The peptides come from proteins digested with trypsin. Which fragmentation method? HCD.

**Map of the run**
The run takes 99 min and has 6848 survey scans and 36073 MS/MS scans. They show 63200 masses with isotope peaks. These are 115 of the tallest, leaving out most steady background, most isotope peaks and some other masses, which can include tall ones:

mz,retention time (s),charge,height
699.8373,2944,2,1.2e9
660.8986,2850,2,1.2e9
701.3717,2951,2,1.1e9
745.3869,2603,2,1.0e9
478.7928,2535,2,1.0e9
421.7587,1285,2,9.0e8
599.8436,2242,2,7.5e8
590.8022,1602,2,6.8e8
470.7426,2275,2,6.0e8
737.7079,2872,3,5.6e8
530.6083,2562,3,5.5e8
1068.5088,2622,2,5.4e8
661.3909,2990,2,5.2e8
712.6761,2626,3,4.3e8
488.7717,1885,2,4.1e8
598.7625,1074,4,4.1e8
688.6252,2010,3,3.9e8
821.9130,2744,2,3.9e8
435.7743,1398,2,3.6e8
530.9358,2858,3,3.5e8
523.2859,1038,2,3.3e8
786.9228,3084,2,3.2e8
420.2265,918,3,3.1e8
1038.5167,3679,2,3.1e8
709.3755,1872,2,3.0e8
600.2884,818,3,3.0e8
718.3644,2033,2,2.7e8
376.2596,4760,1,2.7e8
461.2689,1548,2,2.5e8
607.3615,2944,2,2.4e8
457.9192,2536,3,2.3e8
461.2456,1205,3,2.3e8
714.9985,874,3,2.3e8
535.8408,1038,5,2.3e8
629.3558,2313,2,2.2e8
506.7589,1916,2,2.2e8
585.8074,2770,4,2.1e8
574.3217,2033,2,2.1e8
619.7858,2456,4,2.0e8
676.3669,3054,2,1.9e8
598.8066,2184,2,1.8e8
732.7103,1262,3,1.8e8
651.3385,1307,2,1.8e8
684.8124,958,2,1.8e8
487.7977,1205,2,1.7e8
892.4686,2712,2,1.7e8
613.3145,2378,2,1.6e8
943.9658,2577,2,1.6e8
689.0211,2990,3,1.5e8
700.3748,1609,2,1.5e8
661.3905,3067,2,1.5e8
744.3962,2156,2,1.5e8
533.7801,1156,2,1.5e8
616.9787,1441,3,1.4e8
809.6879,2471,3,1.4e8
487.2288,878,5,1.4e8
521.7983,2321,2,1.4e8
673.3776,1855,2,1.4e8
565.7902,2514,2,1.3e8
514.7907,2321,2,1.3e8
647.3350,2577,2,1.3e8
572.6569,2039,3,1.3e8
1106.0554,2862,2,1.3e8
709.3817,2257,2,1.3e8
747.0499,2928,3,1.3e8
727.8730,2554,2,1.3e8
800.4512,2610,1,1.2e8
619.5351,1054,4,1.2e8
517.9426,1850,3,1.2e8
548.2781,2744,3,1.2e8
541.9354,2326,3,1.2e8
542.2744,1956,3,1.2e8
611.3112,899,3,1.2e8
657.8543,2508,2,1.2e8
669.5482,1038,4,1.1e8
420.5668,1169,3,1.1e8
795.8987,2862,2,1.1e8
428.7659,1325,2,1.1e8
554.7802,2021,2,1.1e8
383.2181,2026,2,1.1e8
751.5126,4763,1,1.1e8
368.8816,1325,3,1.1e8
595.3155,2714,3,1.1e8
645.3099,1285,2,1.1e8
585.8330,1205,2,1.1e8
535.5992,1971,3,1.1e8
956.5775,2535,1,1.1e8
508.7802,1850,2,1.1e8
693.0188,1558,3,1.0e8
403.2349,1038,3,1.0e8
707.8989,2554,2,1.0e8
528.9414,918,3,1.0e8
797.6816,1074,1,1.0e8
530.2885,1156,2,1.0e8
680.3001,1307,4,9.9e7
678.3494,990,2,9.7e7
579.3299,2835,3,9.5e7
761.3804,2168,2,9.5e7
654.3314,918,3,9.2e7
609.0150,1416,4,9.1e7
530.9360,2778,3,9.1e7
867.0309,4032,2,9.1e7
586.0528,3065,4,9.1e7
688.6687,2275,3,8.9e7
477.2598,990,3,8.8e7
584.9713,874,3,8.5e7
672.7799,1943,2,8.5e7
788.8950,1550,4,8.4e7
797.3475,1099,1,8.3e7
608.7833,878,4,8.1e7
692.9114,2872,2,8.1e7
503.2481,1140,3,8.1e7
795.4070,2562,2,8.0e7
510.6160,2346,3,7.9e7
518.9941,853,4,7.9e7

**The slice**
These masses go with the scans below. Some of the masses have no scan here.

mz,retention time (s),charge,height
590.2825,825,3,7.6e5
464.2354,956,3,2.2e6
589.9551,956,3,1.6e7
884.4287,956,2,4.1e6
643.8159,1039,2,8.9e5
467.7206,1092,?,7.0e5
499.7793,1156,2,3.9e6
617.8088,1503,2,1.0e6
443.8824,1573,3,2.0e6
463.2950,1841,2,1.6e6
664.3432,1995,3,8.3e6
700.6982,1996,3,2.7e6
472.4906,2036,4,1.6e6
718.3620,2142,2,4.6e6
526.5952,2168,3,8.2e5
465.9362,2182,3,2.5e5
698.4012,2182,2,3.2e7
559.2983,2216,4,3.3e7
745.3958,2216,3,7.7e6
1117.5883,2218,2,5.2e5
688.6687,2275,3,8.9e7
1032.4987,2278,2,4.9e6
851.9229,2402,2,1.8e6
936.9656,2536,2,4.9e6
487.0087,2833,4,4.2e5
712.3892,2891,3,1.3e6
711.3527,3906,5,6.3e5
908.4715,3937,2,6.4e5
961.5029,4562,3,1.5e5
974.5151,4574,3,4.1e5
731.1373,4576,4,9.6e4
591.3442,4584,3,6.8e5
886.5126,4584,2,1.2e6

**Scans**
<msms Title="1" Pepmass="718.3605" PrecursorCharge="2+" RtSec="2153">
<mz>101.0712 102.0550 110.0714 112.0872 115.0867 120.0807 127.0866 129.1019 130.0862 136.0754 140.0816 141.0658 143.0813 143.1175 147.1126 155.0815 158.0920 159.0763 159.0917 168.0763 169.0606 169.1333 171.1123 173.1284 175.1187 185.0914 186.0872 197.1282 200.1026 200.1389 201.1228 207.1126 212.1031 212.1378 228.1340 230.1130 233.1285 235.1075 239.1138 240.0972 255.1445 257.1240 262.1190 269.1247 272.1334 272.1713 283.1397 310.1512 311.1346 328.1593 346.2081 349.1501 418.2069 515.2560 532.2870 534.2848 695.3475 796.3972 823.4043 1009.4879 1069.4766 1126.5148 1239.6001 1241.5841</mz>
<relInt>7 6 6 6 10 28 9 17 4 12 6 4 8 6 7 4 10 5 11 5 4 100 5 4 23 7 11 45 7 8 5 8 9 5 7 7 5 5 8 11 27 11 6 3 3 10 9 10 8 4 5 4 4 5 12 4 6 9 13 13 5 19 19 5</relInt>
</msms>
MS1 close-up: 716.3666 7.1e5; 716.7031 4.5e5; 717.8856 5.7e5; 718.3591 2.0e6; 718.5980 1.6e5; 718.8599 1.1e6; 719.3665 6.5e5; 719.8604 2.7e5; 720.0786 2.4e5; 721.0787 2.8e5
Best hit: QGAAVWGGATTFNR
Estimated confidence: 0.90
Ion assignments: 120.0807 [imm(F)] | 175.1187 [y1+] | 1009.4879 [y9+] | 823.4043 [y8+] | 240.0972 [b3-NH3+] | 257.1240 [b3+] | 186.0872 [b2+] | 159.0917 [imm(W)] | 158.0920 [a2+] | 310.1512 [b4-H2O+] | 212.1031 [internal GAT-H2O] | 311.1346 [b4-NH3+] | 239.1138 [b3-H2O+] | 200.1026 [internal GAA] | 101.0712 [a1+] | 230.1130 [internal GAT] | 112.0872 [imm(R-NH3)] | 168.0763 [b2-H2O+] | 328.1593 [b4+] | 169.0606 [b2-NH3+] | 272.1334 [y2-NH3+]
Another precursor seems to contribute: PVLGGSETYPYPR/2 at m/z 718.36, with 197.1282 [b2+] | 272.1713 [y2+] | 532.2870 [y4+] | 695.3475 [y5+] | 796.3972 [y6+] | 1126.5148 [y10+] | 1239.6001 [y11+]

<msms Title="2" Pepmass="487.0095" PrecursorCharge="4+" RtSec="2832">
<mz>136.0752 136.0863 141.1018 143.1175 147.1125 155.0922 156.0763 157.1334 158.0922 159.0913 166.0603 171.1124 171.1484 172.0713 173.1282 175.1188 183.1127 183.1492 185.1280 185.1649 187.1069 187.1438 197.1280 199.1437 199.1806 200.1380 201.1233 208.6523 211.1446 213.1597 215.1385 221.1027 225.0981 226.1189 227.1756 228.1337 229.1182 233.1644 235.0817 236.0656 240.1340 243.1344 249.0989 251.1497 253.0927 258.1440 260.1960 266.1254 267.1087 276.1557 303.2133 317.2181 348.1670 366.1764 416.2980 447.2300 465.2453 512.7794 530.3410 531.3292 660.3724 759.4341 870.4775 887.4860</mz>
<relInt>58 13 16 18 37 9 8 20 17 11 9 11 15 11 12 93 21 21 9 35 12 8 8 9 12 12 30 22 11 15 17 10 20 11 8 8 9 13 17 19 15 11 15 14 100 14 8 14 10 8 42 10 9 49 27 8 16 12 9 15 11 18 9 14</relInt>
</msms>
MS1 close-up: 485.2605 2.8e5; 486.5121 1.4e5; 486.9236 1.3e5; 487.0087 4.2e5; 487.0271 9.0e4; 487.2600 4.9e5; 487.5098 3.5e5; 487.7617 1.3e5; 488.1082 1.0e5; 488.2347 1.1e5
Best hit: DHLVVDLEHQVEDLKR
Estimated confidence: 0.99
Ion assignments: 253.0927 [b2+] | 175.1188 [y1+] | 366.1764 [b3+] | 303.2133 [y2+] | 185.1649 [internal LV-CO] | 201.1233 [internal DL-CO] | 416.2980 [y3+] | 208.6523 [y3++] | 225.0981 [a2+] | 759.4341 [y6+] | 215.1385 [internal LE-CO] | 235.0817 [b2-H2O+] | 158.0922 [y1-NH3+] | 465.2453 [b4+] | 171.1484 [internal VV-CO] | 531.3292 [y4+] | 213.1597 [internal LV] | 249.0989 [internal EH-H2O] | 266.1254 [internal HQ] | 887.4860 [y7+] | 251.1497 [internal HL] | 200.1380 [y3-NH3++] | 512.7794 [y8++] | 243.1344 [internal LE] | 660.3724 [y5+] | 267.1087 [internal EH] | 229.1182 [internal DL] | 348.1670 [b3-H2O+] | 199.1437 [internal VV] | 447.2300 [b4-H2O+] | 228.1337 [internal QV]

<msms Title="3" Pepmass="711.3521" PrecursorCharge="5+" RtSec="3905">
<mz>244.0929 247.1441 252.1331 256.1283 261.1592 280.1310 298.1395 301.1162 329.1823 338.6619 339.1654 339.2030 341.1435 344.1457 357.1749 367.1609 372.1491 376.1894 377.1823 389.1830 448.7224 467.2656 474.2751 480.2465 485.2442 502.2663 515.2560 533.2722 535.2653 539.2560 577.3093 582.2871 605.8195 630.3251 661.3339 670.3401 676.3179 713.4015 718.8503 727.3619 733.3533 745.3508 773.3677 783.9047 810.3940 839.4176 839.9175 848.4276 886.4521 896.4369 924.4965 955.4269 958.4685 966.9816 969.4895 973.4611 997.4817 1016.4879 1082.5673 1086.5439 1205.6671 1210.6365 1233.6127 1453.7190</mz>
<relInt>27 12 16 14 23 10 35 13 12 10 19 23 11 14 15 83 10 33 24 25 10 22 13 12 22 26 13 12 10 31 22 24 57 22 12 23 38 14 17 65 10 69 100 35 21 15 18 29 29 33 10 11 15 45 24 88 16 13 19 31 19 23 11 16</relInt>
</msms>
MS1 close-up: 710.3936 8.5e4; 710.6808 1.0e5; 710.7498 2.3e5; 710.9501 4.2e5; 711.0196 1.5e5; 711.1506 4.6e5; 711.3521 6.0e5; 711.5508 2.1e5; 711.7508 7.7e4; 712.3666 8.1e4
Best hit: KYPQLQDLDLFVSC(cam)VEIN(deam)EGALMLPHYNSR picked at isotope +2
Estimated confidence: 0.40
Competing matches: KYPQLQ(deam)DLDLFVSC(cam)VEINEGALMLPHYNSR picked at isotope +2 (confidence 0.10); KYPQ(deam)LQDLDLFVSC(cam)VEINEGALMLPHYNSR picked at isotope +2 (confidence 0.10)
Ion assignments under the best match: 773.3677 [y6+] | 676.3179 [y5+] | 376.1894 [y3+] | 539.2560 [y4+] | 886.4521 [y7+] | 582.2871 [y15+++] | 339.1654 [y5++ iso1] | 338.6619 [y5++]

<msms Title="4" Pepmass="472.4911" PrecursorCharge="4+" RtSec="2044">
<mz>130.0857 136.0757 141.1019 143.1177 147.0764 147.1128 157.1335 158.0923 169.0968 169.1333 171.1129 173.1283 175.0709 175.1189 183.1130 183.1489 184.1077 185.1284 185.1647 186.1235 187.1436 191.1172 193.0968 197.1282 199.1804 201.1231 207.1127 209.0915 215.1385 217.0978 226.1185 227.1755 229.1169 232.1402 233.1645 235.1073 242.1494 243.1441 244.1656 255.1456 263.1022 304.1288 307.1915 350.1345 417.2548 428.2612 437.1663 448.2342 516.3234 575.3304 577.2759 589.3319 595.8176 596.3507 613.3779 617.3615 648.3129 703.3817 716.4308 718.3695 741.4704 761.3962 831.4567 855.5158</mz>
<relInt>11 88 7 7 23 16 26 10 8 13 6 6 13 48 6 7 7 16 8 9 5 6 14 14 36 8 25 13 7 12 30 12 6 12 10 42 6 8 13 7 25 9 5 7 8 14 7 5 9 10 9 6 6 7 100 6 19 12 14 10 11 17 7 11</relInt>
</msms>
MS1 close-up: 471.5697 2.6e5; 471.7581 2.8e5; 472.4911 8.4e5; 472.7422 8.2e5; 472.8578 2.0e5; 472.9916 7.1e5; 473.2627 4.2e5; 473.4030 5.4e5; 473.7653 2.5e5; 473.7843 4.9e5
Best hit: SSFDFIDGYNKPVK(cam)GR
Estimated confidence: 0.90
Ion assignments: 613.3779 [y5+] | 136.0757 [imm(Y)] | 175.1189 [y1+] | 147.0764 [a2+] | 428.2612 [y7++] | 175.0709 [b2+] | 232.1402 [y2+] | 741.4704 [y6+] | 855.5158 [y7+] | 158.0923 [y1-NH3+] | 516.3234 [y4+] | 304.1288 [b3-H2O+] | 417.2548 [y3+] | 350.1345 [internal SFD] | 437.1663 [b4+] | 596.3507 [y5-NH3+] | 595.8176 [y10++] | 307.1915 [y5++]

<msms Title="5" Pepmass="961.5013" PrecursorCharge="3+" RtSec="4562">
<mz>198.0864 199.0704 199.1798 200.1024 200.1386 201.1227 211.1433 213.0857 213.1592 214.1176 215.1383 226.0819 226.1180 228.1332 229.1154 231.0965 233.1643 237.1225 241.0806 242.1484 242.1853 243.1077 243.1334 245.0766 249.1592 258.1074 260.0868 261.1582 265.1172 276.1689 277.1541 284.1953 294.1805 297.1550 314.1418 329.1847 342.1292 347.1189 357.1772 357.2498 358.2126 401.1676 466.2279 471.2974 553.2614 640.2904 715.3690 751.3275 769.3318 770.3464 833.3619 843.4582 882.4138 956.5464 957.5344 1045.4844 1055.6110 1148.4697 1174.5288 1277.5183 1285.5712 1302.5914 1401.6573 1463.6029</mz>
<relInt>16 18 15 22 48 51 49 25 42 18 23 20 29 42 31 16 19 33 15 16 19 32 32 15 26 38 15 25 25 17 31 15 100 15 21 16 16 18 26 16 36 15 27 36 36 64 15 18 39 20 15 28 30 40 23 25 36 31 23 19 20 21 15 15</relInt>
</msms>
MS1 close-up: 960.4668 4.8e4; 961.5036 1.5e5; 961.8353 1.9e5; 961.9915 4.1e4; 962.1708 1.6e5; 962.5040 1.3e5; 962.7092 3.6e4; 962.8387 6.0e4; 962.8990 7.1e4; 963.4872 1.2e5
Best hit: LKDEPLFLVLAQNVQEYLESSGDFK
Estimated confidence: 0.99
Ion assignments: 294.1805 [y2+] | 640.2904 [y6+] | 956.5464 [b8+] | 769.3318 [y7+] | 358.2126 [internal PLF] | 471.2974 [internal PLFL] | 553.2614 [y5+] | 1055.6110 [b9+] | 277.1541 [y2-NH3+] | 882.4138 [y8+] | 843.4582 [b7+] | 466.2279 [y4+] | 357.1772 [internal VQE] | 1045.4844 [y9+] | 1174.5288 [y10+] | 1302.5914 [y11+] | 1285.5712 [y11-NH3+] | 242.1853 [b2+] | 347.1189 [internal SSGD] | 751.3275 [y7-H2O+] | 276.1689 [y2-H2O+] | 342.1292 [internal DEP] | 1401.6573 [y12+] | 260.0868 [internal SGD] | 284.1953 [internal VLA]

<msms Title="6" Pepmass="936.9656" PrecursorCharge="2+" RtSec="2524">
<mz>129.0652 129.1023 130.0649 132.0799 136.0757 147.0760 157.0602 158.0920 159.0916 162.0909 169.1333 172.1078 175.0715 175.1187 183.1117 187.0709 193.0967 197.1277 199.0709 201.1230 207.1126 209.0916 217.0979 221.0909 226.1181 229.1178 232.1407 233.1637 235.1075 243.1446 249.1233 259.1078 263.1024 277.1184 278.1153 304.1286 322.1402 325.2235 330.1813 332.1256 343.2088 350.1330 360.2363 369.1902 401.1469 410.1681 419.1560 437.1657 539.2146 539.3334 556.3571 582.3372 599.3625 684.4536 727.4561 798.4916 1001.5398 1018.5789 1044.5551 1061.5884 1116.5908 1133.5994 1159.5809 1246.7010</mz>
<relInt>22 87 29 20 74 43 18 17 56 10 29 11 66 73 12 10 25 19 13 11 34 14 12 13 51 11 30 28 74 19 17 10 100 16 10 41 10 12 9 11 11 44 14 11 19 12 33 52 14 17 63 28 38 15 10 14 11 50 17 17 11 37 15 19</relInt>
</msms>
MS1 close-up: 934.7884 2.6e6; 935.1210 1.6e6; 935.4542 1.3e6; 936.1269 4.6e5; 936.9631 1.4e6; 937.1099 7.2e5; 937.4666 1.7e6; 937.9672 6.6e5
Best hit: unassigned

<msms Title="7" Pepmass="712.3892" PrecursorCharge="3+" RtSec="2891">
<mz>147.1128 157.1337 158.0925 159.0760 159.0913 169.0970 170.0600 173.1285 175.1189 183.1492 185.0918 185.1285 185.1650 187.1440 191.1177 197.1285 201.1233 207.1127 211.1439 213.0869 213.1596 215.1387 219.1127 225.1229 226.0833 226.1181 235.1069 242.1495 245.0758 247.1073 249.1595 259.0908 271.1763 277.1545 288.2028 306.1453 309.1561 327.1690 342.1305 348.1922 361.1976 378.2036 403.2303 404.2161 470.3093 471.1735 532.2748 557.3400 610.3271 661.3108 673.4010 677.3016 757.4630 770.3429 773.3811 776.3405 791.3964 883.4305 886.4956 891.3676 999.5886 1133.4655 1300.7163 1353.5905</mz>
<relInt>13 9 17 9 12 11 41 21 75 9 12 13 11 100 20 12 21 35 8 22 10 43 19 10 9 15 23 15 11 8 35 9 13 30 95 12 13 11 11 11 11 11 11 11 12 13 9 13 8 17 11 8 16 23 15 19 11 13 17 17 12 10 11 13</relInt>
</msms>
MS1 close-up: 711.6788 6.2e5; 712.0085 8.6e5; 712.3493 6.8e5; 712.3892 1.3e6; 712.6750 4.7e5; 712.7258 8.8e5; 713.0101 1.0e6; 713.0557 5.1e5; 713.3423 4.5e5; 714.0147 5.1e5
Best hit: IQSLAGQHSDVLESLSPVVR
Estimated confidence: 0.90
Ion assignments: 175.1189 [y1+] | 158.0925 [y1-NH3+] | 886.4956 [y8+] | 757.4630 [y7+] | 242.1495 [b2+] | 557.3400 [y5+] | 999.5886 [y9+] | 470.3093 [y4+] | 1300.7163 [y12+] | 225.1229 [b2-NH3+]
Another precursor seems to contribute: IPAGTTSYLVNQDDEEDLR/3 at m/z 712.67, with 211.1439 [b2+] | 288.2028 [y2+] | 403.2303 [y3+] | 532.2748 [y4+] | 661.3108 [y5+] | 776.3405 [y6+] | 791.3964 [b8+] | 891.3676 [y7+] | 1133.4655 [y9+]

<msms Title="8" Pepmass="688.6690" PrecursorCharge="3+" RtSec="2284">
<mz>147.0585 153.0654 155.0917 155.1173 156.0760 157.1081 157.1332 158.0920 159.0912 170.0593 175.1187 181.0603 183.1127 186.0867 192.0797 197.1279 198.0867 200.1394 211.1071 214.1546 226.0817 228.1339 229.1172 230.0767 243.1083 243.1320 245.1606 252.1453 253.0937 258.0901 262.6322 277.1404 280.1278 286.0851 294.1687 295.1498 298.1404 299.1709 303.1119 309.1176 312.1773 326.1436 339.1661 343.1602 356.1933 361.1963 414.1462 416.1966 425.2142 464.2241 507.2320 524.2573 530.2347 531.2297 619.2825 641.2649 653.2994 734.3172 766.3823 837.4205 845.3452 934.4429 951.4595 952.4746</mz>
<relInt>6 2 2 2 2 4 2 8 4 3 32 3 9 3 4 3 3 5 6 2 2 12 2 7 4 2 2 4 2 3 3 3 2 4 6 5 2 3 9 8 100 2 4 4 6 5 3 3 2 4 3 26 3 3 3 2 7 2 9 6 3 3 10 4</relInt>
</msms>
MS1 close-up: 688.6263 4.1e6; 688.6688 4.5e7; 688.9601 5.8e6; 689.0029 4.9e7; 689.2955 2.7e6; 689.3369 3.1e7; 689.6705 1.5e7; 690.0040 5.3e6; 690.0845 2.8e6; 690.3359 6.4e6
Best hit: LNQC(pam)QLDNINALEPDHR
Estimated confidence: 0.90
Ion assignments: 312.1773 [y2+] | 175.1187 [y1+] | 524.2573 [y4+] | 228.1339 [b2+] | 951.4595 [y8+] | 766.3823 [y6+] | 303.1119 [internal QC(pam)] | 158.0920 [y1-NH3+] | 230.0767 [internal DN] | 653.2994 [y5+] | 211.1071 [b2-NH3+] | 294.1687 [y2-H2O+] | 837.4205 [y7+] | 356.1933 [b3+] | 200.1394 [a2+] | 295.1498 [y2-NH3+] | 243.1083 [internal NQ] | 339.1661 [b3-NH3+] | 343.1602 [internal LDN] | 157.1081 [y1-H2O+] | 186.0867 [internal NA] | 507.2320 [y4-NH3+] | 416.1966 [internal C(pam)QL] | 299.1709 [internal INA] | 934.4429 [y8-NH3+] | 530.2347 [b4+] | 262.6322 [y4++] | 229.1172 [internal LD] | 641.2649 [b5-NH3+] | 243.1320 [internal LE] | 253.0937 [internal DH]

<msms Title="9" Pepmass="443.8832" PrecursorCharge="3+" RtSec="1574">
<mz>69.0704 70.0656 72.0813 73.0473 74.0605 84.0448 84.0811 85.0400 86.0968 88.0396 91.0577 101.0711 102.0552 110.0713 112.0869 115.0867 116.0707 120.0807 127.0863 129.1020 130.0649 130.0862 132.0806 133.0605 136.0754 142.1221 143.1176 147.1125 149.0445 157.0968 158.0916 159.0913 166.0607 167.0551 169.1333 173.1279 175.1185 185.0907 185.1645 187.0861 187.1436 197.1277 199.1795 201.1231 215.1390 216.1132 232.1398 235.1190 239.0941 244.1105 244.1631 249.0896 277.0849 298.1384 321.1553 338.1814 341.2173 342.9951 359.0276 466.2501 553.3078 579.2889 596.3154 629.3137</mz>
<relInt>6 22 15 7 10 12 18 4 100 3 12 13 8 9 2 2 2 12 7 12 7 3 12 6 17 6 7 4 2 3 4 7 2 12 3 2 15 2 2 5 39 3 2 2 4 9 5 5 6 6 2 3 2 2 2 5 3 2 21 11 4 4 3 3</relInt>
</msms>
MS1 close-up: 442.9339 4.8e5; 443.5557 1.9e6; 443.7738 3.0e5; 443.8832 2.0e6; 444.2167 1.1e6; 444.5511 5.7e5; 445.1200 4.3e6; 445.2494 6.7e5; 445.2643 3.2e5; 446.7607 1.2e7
Best hit: TIGWDQYPHGR
Estimated confidence: 0.95
Ion assignments: 86.0968 [imm(L/I)] | 187.1436 [a2+] | 70.0656 [imm(P)] | 136.0754 [imm(Y)] | 175.1185 [y1+] | 101.0711 [imm(Q)] | 84.0448 [imm(Q-NH3)] | 466.2501 [y4+] | 74.0605 [a1+] | 110.0713 [imm(H)] | 159.0913 [imm(W)] | 235.1190 [internal PH] | 232.1398 [y2+] | 215.1390 [b2+] | 158.0916 [y1-NH3+] | 88.0396 [imm(D)] | 629.3137 [y5+] | 197.1277 [b2-H2O+] | 112.0869 [imm(R-NH3)] | 244.1631 [a3+]

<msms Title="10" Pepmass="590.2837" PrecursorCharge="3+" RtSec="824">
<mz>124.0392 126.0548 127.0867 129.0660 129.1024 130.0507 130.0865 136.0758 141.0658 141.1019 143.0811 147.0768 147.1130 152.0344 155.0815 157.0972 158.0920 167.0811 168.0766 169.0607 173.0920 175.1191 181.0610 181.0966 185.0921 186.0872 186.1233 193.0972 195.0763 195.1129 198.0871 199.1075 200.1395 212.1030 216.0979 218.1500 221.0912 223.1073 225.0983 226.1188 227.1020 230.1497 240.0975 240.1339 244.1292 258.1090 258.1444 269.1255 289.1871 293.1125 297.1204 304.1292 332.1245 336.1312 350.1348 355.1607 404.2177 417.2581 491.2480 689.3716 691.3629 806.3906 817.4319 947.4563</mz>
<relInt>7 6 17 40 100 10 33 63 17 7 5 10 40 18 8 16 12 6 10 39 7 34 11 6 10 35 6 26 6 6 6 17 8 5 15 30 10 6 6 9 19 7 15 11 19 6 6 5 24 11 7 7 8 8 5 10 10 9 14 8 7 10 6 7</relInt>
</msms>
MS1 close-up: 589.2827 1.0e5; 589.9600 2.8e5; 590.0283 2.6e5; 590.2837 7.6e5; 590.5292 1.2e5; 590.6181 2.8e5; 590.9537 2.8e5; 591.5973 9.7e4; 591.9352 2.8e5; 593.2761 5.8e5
Best hit: GQQGYEATKDTVSN(deam)AAK
Estimated confidence: 0.99
Ion assignments: 129.1024 [y1-H2O+] | 136.0758 [imm(Y)] | 147.1130 [y1+] | 169.0607 [b2-NH3+] | 186.0872 [b2+] | 130.0865 [y1-NH3+] | 218.1500 [y2+] | 289.1871 [y3+] | 491.2480 [y5+] | 158.0920 [a2+] | 168.0766 [b2-H2O+] | 806.3906 [y8+] | 404.2177 [y4+] | 200.1395 [y2-H2O+] | 332.1245 [internal GYE-H2O] | 297.1204 [b3-NH3+] | 691.3629 [y7+] | 258.1090 [internal N(deam)AA] | 350.1348 [internal GYE]

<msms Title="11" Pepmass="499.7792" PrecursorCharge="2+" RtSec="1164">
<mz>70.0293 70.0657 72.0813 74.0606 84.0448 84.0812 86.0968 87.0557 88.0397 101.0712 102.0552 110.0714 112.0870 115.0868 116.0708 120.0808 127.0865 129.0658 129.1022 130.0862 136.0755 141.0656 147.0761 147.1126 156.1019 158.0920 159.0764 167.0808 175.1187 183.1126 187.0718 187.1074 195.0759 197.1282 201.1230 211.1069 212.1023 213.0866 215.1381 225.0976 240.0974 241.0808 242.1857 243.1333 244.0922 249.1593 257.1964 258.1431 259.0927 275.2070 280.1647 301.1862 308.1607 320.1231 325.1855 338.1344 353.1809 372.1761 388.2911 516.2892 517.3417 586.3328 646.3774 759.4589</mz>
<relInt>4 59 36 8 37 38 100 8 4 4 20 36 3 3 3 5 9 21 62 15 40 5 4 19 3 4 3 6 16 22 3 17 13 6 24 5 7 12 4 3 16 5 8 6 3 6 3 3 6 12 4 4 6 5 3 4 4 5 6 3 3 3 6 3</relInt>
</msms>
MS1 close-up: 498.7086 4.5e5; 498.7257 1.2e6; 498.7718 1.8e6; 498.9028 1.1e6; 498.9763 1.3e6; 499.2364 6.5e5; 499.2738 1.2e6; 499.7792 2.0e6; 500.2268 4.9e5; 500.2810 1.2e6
Best hit: (pyro)-QQLEEKIK
Estimated confidence: 0.30
Competing matches: (pyro)-QQLEEKLK (confidence 0.30); (pyro)-QQIEEKLK (confidence 0.30)
Ion assignments under the best match: 86.0968 [imm(L/I)] | 129.1022 [y1-H2O+] | 84.0812 [imm(K-NH3)] | 84.0448 [a1+] | 102.0552 [imm(E)] | 147.1126 [y1+] | 240.0974 [b2+] | 130.0862 [y1-NH3+] | 242.1857 [y2-H2O+] | 212.1023 [a2+] | 388.2911 [y3+] | 646.3774 [y5+] | 372.1761 [internal LEE] | 101.0712 [imm(Q)] | 353.1809 [b3+] | 325.1855 [a3+] | 759.4589 [y6+]

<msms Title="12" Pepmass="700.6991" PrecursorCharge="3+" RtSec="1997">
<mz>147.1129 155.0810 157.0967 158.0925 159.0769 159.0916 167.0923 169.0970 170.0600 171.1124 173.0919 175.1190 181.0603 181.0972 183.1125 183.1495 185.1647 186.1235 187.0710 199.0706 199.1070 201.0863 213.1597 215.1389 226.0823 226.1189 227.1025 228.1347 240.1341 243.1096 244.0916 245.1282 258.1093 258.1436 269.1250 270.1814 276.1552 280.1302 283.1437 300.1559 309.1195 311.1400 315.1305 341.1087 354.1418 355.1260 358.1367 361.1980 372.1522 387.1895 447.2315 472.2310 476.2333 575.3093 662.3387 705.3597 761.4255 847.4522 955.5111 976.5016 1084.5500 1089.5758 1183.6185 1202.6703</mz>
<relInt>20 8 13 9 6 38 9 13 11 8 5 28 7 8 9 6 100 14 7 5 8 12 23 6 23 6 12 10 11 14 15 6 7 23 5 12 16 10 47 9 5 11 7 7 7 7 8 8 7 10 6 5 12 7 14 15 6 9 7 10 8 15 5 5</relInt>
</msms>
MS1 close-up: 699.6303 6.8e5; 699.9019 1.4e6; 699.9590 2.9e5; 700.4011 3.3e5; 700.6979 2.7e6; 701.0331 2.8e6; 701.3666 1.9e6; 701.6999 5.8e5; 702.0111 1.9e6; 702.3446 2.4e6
Best hit: IVGAENQDAILEK(cam)SVAEEK
Estimated confidence: 0.90
Ion assignments: 185.1647 [a2+] | 258.1436 [y2-H2O+] | 213.1597 [b2+] | 147.1129 [y1+] | 276.1552 [y2+] | 1089.5758 [y9+] | 662.3387 [y6+] | 270.1814 [b3+] | 476.2333 [y4+] | 387.1895 [y3-H2O+] | 228.1347 [internal VGA] | 976.5016 [y8+] | 847.4522 [y7+] | 300.1559 [internal DAI] | 358.1367 [internal NQD] | 372.1522 [internal ENQ] | 575.3093 [y5+] | 258.1093 [internal GAE] | 315.1305 [internal AEN] | 354.1418 [internal ENQ-H2O] | 1202.6703 [y10+]

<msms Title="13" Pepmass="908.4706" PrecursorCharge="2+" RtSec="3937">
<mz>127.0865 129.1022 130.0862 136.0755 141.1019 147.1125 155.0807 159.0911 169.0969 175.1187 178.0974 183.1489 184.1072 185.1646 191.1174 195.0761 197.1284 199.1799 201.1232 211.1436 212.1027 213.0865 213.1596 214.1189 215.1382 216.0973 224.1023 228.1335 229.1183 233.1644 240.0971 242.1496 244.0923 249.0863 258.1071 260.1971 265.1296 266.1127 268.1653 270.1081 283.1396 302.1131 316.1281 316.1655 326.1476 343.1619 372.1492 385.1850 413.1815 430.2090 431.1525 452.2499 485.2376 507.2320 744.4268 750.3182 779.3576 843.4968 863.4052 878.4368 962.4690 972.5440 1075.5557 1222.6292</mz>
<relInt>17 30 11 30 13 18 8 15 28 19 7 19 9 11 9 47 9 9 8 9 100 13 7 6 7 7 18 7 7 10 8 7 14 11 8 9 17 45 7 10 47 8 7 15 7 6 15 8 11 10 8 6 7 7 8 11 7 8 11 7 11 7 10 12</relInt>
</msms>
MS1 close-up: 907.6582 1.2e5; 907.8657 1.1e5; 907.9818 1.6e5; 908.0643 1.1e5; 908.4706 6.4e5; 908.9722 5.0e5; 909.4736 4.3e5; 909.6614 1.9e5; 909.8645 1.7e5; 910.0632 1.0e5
Best hit: NPAFLDWEVNEQLLK
Estimated confidence: 0.99
Ion assignments: 212.1027 [b2+] | 195.0761 [b2-NH3+] | 283.1396 [b3+] | 266.1127 [b3-NH3+] | 129.1022 [y1-H2O+] | 169.0969 [internal PA] | 147.1125 [y1+] | 265.1296 [b3-H2O+] | 159.0911 [imm(W)] | 316.1655 [internal PAF] | 372.1492 [internal NEQ] | 244.0923 [internal NE] | 141.1019 [internal PA-CO] | 130.0862 [y1-NH3+] | 413.1815 [b4-NH3+] | 430.2090 [b4+] | 260.1971 [y2+] | 184.1072 [a2+] | 744.4268 [y6+] | 201.1232 [internal LD-CO] | 258.1071 [internal EQ] | 302.1131 [internal DW] | 240.0971 [internal EQ-H2O] | 843.4968 [y7+] | 485.2376 [internal NEQL] | 216.0973 [internal NE-CO] | 972.5440 [y8+] | 316.1281 [internal WE] | 229.1183 [internal LD] | 242.1496 [internal QL] | 214.1189 [internal VN] | 343.1619 [internal EVN]

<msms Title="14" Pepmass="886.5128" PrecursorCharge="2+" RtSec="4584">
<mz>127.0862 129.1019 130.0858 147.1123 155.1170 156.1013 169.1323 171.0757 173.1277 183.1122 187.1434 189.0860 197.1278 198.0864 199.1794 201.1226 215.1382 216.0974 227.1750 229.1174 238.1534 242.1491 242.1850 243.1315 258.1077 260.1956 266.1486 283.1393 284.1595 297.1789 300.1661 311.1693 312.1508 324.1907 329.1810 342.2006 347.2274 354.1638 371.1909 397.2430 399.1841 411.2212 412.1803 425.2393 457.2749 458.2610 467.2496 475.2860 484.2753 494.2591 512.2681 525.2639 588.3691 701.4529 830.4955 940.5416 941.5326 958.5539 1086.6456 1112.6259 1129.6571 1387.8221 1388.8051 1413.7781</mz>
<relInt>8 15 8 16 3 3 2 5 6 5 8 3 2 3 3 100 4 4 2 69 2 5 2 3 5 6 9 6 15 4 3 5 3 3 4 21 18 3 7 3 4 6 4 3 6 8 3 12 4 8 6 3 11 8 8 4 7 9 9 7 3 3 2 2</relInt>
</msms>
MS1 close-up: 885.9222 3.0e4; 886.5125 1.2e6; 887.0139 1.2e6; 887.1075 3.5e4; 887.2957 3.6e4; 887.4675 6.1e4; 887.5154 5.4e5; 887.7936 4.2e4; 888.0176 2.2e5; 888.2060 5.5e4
Best hit: DILSTIK(carb)QELLQSLK
Estimated confidence: 0.90
Ion assignments: 201.1226 [a2+] | 229.1174 [b2+] | 342.2006 [b3+] | 347.2274 [y3+] | 147.1123 [y1+] | 129.1019 [y1-H2O+] | 475.2860 [y4+] | 588.3691 [y5+] | 958.5539 [y8+] | 187.1434 [internal TI-CO] | 130.0858 [y1-NH3+] | 830.4955 [y7+] | 458.2610 [y4-NH3+] | 701.4529 [y6+] | 371.1909 [internal QEL] | 941.5326 [y8-NH3+] | 1112.6259 [y9-NH3+] | 457.2749 [y4-H2O+] | 512.2681 [b5-H2O+] | 411.2212 [b4-H2O+] | 260.1956 [y2+] | 242.1491 [internal LQ] | 171.0757 [internal ST-H2O] | 311.1693 [internal LQS-H2O] | 258.1077 [internal QE] | 329.1810 [internal LQS] | 484.2753 [internal QELL] | 215.1382 [internal TI] | 216.0974 [internal QS] | 940.5416 [y8-H2O+] | 324.1907 [b3-H2O+] | 199.1794 [internal IL-CO] | 243.1315 [internal EL] | 189.0860 [internal ST] | 198.0864 [internal QS-H2O] | 300.1661 [internal K(carb)Q] | 1129.6571 [y9+] | 242.1850 [y2-H2O+] | 1413.7781 [y12-NH3+] | 197.1278 [internal TI-H2O] | 227.1750 [internal IL]

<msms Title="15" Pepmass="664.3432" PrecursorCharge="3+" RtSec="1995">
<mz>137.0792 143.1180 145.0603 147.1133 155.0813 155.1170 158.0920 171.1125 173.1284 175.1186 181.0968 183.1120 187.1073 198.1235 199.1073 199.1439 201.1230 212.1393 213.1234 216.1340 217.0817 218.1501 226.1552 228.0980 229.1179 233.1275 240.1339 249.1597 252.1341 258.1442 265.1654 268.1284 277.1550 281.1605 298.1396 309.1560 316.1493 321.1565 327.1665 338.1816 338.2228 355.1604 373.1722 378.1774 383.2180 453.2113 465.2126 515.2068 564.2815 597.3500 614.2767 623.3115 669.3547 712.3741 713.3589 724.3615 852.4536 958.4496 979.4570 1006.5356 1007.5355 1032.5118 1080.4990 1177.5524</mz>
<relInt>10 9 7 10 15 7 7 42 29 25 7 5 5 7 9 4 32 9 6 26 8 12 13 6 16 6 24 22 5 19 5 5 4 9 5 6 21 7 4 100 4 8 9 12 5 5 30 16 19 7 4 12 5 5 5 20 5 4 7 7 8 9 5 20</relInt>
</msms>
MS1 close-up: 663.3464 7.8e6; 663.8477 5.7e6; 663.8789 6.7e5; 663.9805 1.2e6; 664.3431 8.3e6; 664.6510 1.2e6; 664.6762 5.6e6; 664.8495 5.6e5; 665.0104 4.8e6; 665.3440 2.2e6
Best hit: LGSLDLSKPTSNDVVSC(cam)AK
Estimated confidence: 0.99
Ion assignments: 171.1125 [b2+] | 201.1230 [y2-NH3+] | 465.2126 [y4+] | 240.1339 [b3-H2O+] | 316.1493 [internal SLD] | 1177.5524 [y11+] | 258.1442 [b3+] | 564.2815 [y5+] | 515.2068 [internal PTSND] | 218.1501 [y2+] | 378.1774 [y3+] | 147.1133 [y1+] | 143.1180 [a2+] | 373.1722 [internal GSLD] | 979.4570 [y9+] | 1080.4990 [y10+] | 298.1396 [internal SLD-H2O] | 614.2767 [internal PTSNDV]

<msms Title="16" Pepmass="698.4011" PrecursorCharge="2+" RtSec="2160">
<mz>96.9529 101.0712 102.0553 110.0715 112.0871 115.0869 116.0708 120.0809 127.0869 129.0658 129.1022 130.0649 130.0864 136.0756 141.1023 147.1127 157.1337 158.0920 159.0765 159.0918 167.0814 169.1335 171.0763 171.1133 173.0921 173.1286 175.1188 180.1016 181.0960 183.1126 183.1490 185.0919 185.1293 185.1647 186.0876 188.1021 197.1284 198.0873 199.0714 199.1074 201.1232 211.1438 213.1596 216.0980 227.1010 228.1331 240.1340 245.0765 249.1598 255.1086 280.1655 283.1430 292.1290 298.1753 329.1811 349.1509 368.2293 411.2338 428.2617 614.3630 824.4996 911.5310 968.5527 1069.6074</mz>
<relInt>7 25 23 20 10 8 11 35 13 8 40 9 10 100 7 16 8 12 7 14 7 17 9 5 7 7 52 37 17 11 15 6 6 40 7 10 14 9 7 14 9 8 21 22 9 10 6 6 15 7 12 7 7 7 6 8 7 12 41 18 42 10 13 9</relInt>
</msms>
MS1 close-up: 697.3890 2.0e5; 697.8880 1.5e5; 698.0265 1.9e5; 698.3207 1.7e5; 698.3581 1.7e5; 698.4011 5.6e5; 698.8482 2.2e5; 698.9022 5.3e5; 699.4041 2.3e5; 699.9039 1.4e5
Best hit: VLNTGSPISVPVGR
Estimated confidence: 0.99
Ion assignments: 175.1188 [y1+] | 824.4996 [y8+] | 428.2617 [y4+] | 185.1647 [a2+] | 213.1596 [b2+] | 614.3630 [y6+] | 411.2338 [y4-NH3+] | 158.0920 [y1-NH3+] | 280.1655 [internal SPI-H2O] | 911.5310 [y9+] | 112.0871 [imm(R-NH3)] | 1069.6074 [y11+] | 298.1753 [internal SPI] | 329.1811 [internal LNT]

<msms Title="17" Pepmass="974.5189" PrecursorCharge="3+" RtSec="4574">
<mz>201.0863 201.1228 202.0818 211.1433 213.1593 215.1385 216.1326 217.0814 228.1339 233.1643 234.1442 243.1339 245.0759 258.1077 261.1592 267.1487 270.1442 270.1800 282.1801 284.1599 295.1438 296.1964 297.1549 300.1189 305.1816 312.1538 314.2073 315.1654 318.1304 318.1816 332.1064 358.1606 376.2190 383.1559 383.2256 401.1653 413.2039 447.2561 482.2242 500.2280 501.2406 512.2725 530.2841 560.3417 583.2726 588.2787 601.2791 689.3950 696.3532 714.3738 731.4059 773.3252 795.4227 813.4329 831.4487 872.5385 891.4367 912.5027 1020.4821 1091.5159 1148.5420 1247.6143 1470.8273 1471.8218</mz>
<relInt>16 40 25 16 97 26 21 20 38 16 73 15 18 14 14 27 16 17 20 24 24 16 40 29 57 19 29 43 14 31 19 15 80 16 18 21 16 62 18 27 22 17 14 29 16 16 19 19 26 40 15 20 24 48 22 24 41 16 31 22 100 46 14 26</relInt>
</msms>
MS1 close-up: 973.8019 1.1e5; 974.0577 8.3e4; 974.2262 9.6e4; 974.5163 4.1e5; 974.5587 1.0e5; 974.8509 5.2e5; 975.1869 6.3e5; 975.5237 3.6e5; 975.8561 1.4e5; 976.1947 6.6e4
Best hit: VLTSETTVVLGFLNSLVGAESDELAAASK
Estimated confidence: 0.99
Ion assignments: 1148.5420 [y12+] | 213.1593 [b2+] | 376.2190 [y4+] | 234.1442 [y2+] | 447.2561 [y5+] | 305.1816 [y3+] | 813.4329 [b8-H2O+] | 1247.6143 [y13+] | 315.1654 [internal LNS] | 891.4367 [y9+] | 297.1549 [internal LNS-H2O] | 714.3738 [b7-H2O+] | 201.1228 [internal TV] | 228.1339 [internal LN] | 1020.4821 [y10+] | 318.1816 [internal LGF] | 300.1189 [internal TSE-H2O] | 314.2073 [b3+] | 560.3417 [y6+] | 215.1385 [internal LT] | 202.0818 [internal NS] | 1091.5159 [y11+] | 831.4487 [b8+] | 216.1326 [y2-H2O+] | 217.0814 [internal SE] | 332.1064 [internal ESD] | 383.2256 [b4-H2O+] | 245.0759 [internal DE] | 270.1800 [internal VLG] | 512.2725 [b5-H2O+] | 912.5027 [b9-H2O+] | 201.0863 [internal AE] | 296.1964 [b3-H2O+] | 233.1643 [internal FL-CO] | 358.1606 [internal DEL] | 243.1339 [internal EL] | 530.2841 [b5+] | 261.1592 [internal FL] | 318.1304 [internal TSE] | 258.1077 [internal GAE]

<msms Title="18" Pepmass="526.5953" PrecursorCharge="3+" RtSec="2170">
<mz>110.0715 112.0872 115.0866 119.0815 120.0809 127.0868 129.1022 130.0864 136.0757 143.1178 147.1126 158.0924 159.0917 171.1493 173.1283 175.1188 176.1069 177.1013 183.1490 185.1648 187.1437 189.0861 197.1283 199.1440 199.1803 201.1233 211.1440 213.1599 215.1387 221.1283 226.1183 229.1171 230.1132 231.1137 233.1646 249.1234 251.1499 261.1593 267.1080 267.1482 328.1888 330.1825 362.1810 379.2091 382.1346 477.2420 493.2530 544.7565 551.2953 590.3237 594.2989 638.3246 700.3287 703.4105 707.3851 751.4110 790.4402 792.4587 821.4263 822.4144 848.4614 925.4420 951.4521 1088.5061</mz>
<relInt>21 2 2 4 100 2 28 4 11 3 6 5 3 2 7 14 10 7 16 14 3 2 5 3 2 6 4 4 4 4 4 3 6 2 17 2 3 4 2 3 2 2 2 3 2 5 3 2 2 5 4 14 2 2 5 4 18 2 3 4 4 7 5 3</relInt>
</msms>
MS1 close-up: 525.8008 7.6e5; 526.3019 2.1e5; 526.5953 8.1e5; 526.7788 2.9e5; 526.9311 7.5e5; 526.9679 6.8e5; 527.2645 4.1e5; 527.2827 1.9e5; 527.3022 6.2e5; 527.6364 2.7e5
Best hit: FTQLHEDLTNGFR
Estimated confidence: 0.99
Ion assignments: 120.0809 [imm(F)] | 110.0715 [imm(H)] | 175.1188 [y1+] | 158.0924 [y1-NH3+] | 951.4521 [y8+] | 707.3851 [y6+] | 594.2989 [y5+] | 221.1283 [a2+] | 822.4144 [y7+] | 493.2530 [y4+] | 379.2091 [y3+] | 1088.5061 [y9+] | 544.7565 [y9++] | 231.1137 [b2-H2O+] | 362.1810 [y3-NH3+] | 112.0872 [imm(R-NH3)] | 382.1346 [internal HED] | 249.1234 [b2+]

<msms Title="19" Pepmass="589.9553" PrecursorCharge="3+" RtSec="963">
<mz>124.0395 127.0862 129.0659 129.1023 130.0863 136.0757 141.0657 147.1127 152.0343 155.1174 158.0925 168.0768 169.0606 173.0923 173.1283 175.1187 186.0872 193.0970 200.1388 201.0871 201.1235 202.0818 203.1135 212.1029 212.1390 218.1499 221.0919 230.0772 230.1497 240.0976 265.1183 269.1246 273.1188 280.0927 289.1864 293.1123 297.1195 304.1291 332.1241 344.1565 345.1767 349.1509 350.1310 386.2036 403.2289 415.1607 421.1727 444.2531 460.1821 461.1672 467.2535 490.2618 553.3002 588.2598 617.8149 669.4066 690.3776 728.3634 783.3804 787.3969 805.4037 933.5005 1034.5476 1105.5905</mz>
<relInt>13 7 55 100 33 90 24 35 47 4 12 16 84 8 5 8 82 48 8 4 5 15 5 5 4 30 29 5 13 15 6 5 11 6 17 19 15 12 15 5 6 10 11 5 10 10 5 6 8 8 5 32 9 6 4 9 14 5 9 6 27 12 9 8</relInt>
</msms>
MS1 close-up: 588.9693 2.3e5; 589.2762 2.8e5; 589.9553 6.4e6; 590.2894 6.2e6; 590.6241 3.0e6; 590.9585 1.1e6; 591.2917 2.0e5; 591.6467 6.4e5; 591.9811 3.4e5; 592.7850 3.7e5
Relative to scan 10, the neutral mass is about 0.99 Da lighter. Recurring here: that scan's b2+, y1+, y2+ and y3+. Moved by the same mass: scan 10's y4+ to 403.2289, y5+ to 490.2618, y7+ to 690.3776, y8+ to 805.4037.
Best hit: GQQGYEATKDTVSNAAK
Estimated confidence: 0.99
Ion assignments: 129.1023 [y1-H2O+] | 136.0757 [imm(Y)] | 169.0606 [b2-NH3+] | 186.0872 [b2+] | 193.0970 [internal GY-CO] | 147.1127 [y1+] | 130.0863 [y1-NH3+] | 490.2618 [y5+] | 218.1499 [y2+] | 221.0919 [internal GY] | 805.4037 [y8+] | 293.1123 [internal YE] | 289.1864 [y3+] | 168.0768 [b2-H2O+] | 297.1195 [b3-NH3+] | 202.0818 [internal SN] | 690.3776 [y7+] | 230.1497 [internal TK] | 158.0925 [a2+] | 933.5005 [y9+] | 273.1188 [internal SNA] | 349.1509 [internal QGY] | 403.2289 [y4+] | 553.3002 [y11++] | 1034.5476 [y10+] | 783.3804 [y15-NH3++] | 173.0923 [internal AT] | 200.1388 [y2-H2O+] | 1105.5905 [y11+] | 265.1183 [internal YE-CO] | 787.3969 [y8-H2O+] | 345.1767 [internal TKD] | 201.1235 [y2-NH3+] | 386.2036 [y4-NH3+] | 344.1565 [internal SNAA] | 467.2535 [y9++] | 421.1727 [internal GYEA] | 212.1390 [internal TK-H2O] | 617.8149 [y12++] | 201.0871 [internal EA]

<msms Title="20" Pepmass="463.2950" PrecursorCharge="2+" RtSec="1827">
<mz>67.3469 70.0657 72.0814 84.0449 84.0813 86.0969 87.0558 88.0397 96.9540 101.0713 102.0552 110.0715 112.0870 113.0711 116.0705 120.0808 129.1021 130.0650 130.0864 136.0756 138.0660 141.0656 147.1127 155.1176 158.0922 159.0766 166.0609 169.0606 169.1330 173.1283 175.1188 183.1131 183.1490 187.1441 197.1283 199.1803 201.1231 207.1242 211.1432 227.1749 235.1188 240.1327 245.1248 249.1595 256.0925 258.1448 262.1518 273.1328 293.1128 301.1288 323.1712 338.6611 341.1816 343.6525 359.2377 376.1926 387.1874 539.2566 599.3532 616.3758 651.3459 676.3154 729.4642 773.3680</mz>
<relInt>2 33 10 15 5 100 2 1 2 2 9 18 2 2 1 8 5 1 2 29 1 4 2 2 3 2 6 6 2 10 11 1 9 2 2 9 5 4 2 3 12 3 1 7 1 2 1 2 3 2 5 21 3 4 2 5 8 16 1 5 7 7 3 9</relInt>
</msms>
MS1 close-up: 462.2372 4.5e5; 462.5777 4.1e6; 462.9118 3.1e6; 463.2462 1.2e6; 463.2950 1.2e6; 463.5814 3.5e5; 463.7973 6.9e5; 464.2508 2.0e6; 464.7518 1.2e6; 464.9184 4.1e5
Best hit: VPIQSIIR
Estimated confidence: 0.85
Ion assignments: 86.0969 [imm(L/I)] | 70.0657 [imm(P)] | 84.0449 [imm(Q-NH3)] | 175.1188 [y1+] | 72.0814 [imm(V)] | 616.3758 [y5+] | 729.4642 [y6+] | 158.0922 [y1-NH3+] | 112.0870 [imm(R-NH3)] | 169.1330 [a2+] | 197.1283 [b2+] | 101.0713 [imm(Q)] | 599.3532 [y5-NH3+]
Another precursor seems to contribute: EGSLLLPHYNSR/3 at m/z 462.58, with 262.1518 [y2+] | 376.1926 [y3+] | 387.1874 [b4+] | 539.2566 [y4+] | 676.3154 [y5+] | 773.3680 [y6+]

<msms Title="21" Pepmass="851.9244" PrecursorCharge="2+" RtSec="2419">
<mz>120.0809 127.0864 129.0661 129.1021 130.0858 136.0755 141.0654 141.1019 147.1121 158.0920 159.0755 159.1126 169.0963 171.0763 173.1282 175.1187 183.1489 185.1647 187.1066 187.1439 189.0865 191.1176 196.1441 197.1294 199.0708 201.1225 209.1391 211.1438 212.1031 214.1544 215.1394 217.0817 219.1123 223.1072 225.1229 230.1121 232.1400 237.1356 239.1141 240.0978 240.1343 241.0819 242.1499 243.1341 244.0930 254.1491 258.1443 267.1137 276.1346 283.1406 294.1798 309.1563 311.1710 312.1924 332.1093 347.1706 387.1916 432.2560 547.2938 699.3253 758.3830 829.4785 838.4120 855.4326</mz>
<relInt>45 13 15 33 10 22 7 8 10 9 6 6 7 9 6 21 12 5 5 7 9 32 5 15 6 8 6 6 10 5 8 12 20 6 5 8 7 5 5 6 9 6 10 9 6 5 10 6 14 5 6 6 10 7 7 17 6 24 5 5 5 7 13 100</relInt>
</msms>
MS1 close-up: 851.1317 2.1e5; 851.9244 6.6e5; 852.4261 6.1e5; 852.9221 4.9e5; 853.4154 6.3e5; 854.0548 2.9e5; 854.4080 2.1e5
Best hit: AFQLSVSDPPNDTVGR
Estimated confidence: 0.99
Ion assignments: 855.4326 [y8+] | 120.0809 [imm(F)] | 191.1176 [a2+] | 432.2560 [y4+] | 175.1187 [y1+] | 219.1123 [b2+] | 347.1706 [b3+] | 276.1346 [internal FQ] | 838.4120 [y8-NH3+] | 217.0817 [internal DT] | 212.1031 [internal PN] | 242.1499 [internal QL] | 258.1443 [internal TVG] | 158.0920 [y1-NH3+] | 189.0865 [internal DT-CO] | 240.1343 [internal TVG-H2O] | 201.1225 [internal LS] | 169.0963 [internal SV-H2O] | 232.1400 [y2+] | 309.1563 [internal PPN] | 199.0708 [internal DT-H2O] | 173.1282 [internal LS-CO] | 159.1126 [internal SV-CO] | 758.3830 [y7+] | 187.1066 [internal SV] | 214.1544 [internal QL-CO]

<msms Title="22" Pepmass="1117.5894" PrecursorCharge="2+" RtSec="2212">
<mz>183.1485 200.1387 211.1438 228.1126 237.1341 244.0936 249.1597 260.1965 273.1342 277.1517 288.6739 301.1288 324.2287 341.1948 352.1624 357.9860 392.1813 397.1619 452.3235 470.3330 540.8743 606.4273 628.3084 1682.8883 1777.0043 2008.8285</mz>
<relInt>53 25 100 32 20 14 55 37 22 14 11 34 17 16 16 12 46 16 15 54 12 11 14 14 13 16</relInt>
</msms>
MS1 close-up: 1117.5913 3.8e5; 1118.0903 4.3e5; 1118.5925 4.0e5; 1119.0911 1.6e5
Best hit: YIDVHYNETTVTEAKPLLK
Estimated confidence: 0.90
Ion assignments: 249.1597 [a2+] | 470.3330 [y4+] | 392.1813 [b3+] | 260.1965 [y2+] | 324.2287 [internal PLL] | 352.1624 [internal DVH] | 452.3235 [y4-H2O+] | 277.1517 [b2+] | 628.3084 [b5+]

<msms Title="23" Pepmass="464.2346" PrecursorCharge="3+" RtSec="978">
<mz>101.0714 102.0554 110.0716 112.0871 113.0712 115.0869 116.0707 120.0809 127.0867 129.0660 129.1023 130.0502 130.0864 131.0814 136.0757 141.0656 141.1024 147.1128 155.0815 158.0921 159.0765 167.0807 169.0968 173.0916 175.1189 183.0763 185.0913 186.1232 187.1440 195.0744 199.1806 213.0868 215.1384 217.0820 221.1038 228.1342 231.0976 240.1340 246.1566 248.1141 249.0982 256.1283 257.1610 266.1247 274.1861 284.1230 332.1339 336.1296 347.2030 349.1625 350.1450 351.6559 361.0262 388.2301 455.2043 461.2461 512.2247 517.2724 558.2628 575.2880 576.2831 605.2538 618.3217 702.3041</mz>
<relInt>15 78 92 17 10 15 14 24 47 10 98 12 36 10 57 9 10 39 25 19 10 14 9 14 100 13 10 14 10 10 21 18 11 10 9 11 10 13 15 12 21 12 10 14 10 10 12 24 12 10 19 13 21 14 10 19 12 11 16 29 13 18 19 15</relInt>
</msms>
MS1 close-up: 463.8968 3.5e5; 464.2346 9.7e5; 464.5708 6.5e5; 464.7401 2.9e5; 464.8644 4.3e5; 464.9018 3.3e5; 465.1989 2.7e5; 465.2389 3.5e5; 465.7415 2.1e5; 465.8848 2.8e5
Best hit: EATK(carb)ETLNNTAR
Estimated confidence: 0.40
Ion assignments: 175.1189 [y1+] | 102.0554 [a1+] | 575.2880 [y5+] | 461.2461 [y4+] | 158.0921 [y1-NH3+] | 112.0871 [imm(R-NH3)] | 558.2628 [y5-NH3+] | 246.1566 [y2+] | 173.0916 [a2+] | 183.0763 [b2-H2O+] | 347.2030 [y3+] | 284.1230 [b3-H2O+]

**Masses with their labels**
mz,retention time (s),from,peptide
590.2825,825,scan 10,GQQGYEATKDTVSN(deam)AAK
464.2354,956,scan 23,EATK(carb)ETLNNTAR (only a guess)
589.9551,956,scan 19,GQQGYEATKDTVSNAAK
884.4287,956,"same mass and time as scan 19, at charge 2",GQQGYEATKDTVSNAAK
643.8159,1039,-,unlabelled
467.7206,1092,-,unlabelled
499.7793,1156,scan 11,(pyro)-QQLEEKIK (I or L uncertain)
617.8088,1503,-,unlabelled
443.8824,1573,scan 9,TIGWDQYPHGR
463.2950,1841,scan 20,VPIQSIIR
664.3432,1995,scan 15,LGSLDLSKPTSNDVVSC(cam)AK
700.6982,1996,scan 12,IVGAENQDAILEK(cam)SVAEEK
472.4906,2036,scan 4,SSFDFIDGYNKPVK(cam)GR
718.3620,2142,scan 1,QGAAVWGGATTFNR
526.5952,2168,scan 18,FTQLHEDLTNGFR
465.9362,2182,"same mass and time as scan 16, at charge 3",VLNTGSPISVPVGR
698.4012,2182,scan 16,VLNTGSPISVPVGR
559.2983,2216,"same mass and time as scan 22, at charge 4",YIDVHYNETTVTEAKPLLK
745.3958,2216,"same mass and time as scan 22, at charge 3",YIDVHYNETTVTEAKPLLK
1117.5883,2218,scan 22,YIDVHYNETTVTEAKPLLK
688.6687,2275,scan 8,LNQC(pam)QLDNINALEPDHR
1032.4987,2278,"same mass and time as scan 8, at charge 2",LNQC(pam)QLDNINALEPDHR
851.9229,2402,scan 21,AFQLSVSDPPNDTVGR
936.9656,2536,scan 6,unlabelled
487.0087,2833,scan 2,DHLVVDLEHQVEDLKR
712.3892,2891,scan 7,IQSLAGQHSDVLESLSPVVR
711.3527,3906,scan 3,KYPQLQDLDLFVSC(cam)VEIN(deam)EGALMLPHYNSR picked at isotope +2 (only a guess)
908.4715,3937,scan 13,NPAFLDWEVNEQLLK
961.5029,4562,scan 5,LKDEPLFLVLAQNVQEYLESSGDFK
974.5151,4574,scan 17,VLTSETTVVLGFLNSLVGAESDELAAASK
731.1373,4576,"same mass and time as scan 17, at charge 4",VLTSETTVVLGFLNSLVGAESDELAAASK
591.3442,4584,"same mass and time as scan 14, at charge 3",DILSTIK(carb)QELLQSLK
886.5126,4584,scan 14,DILSTIK(carb)QELLQSLK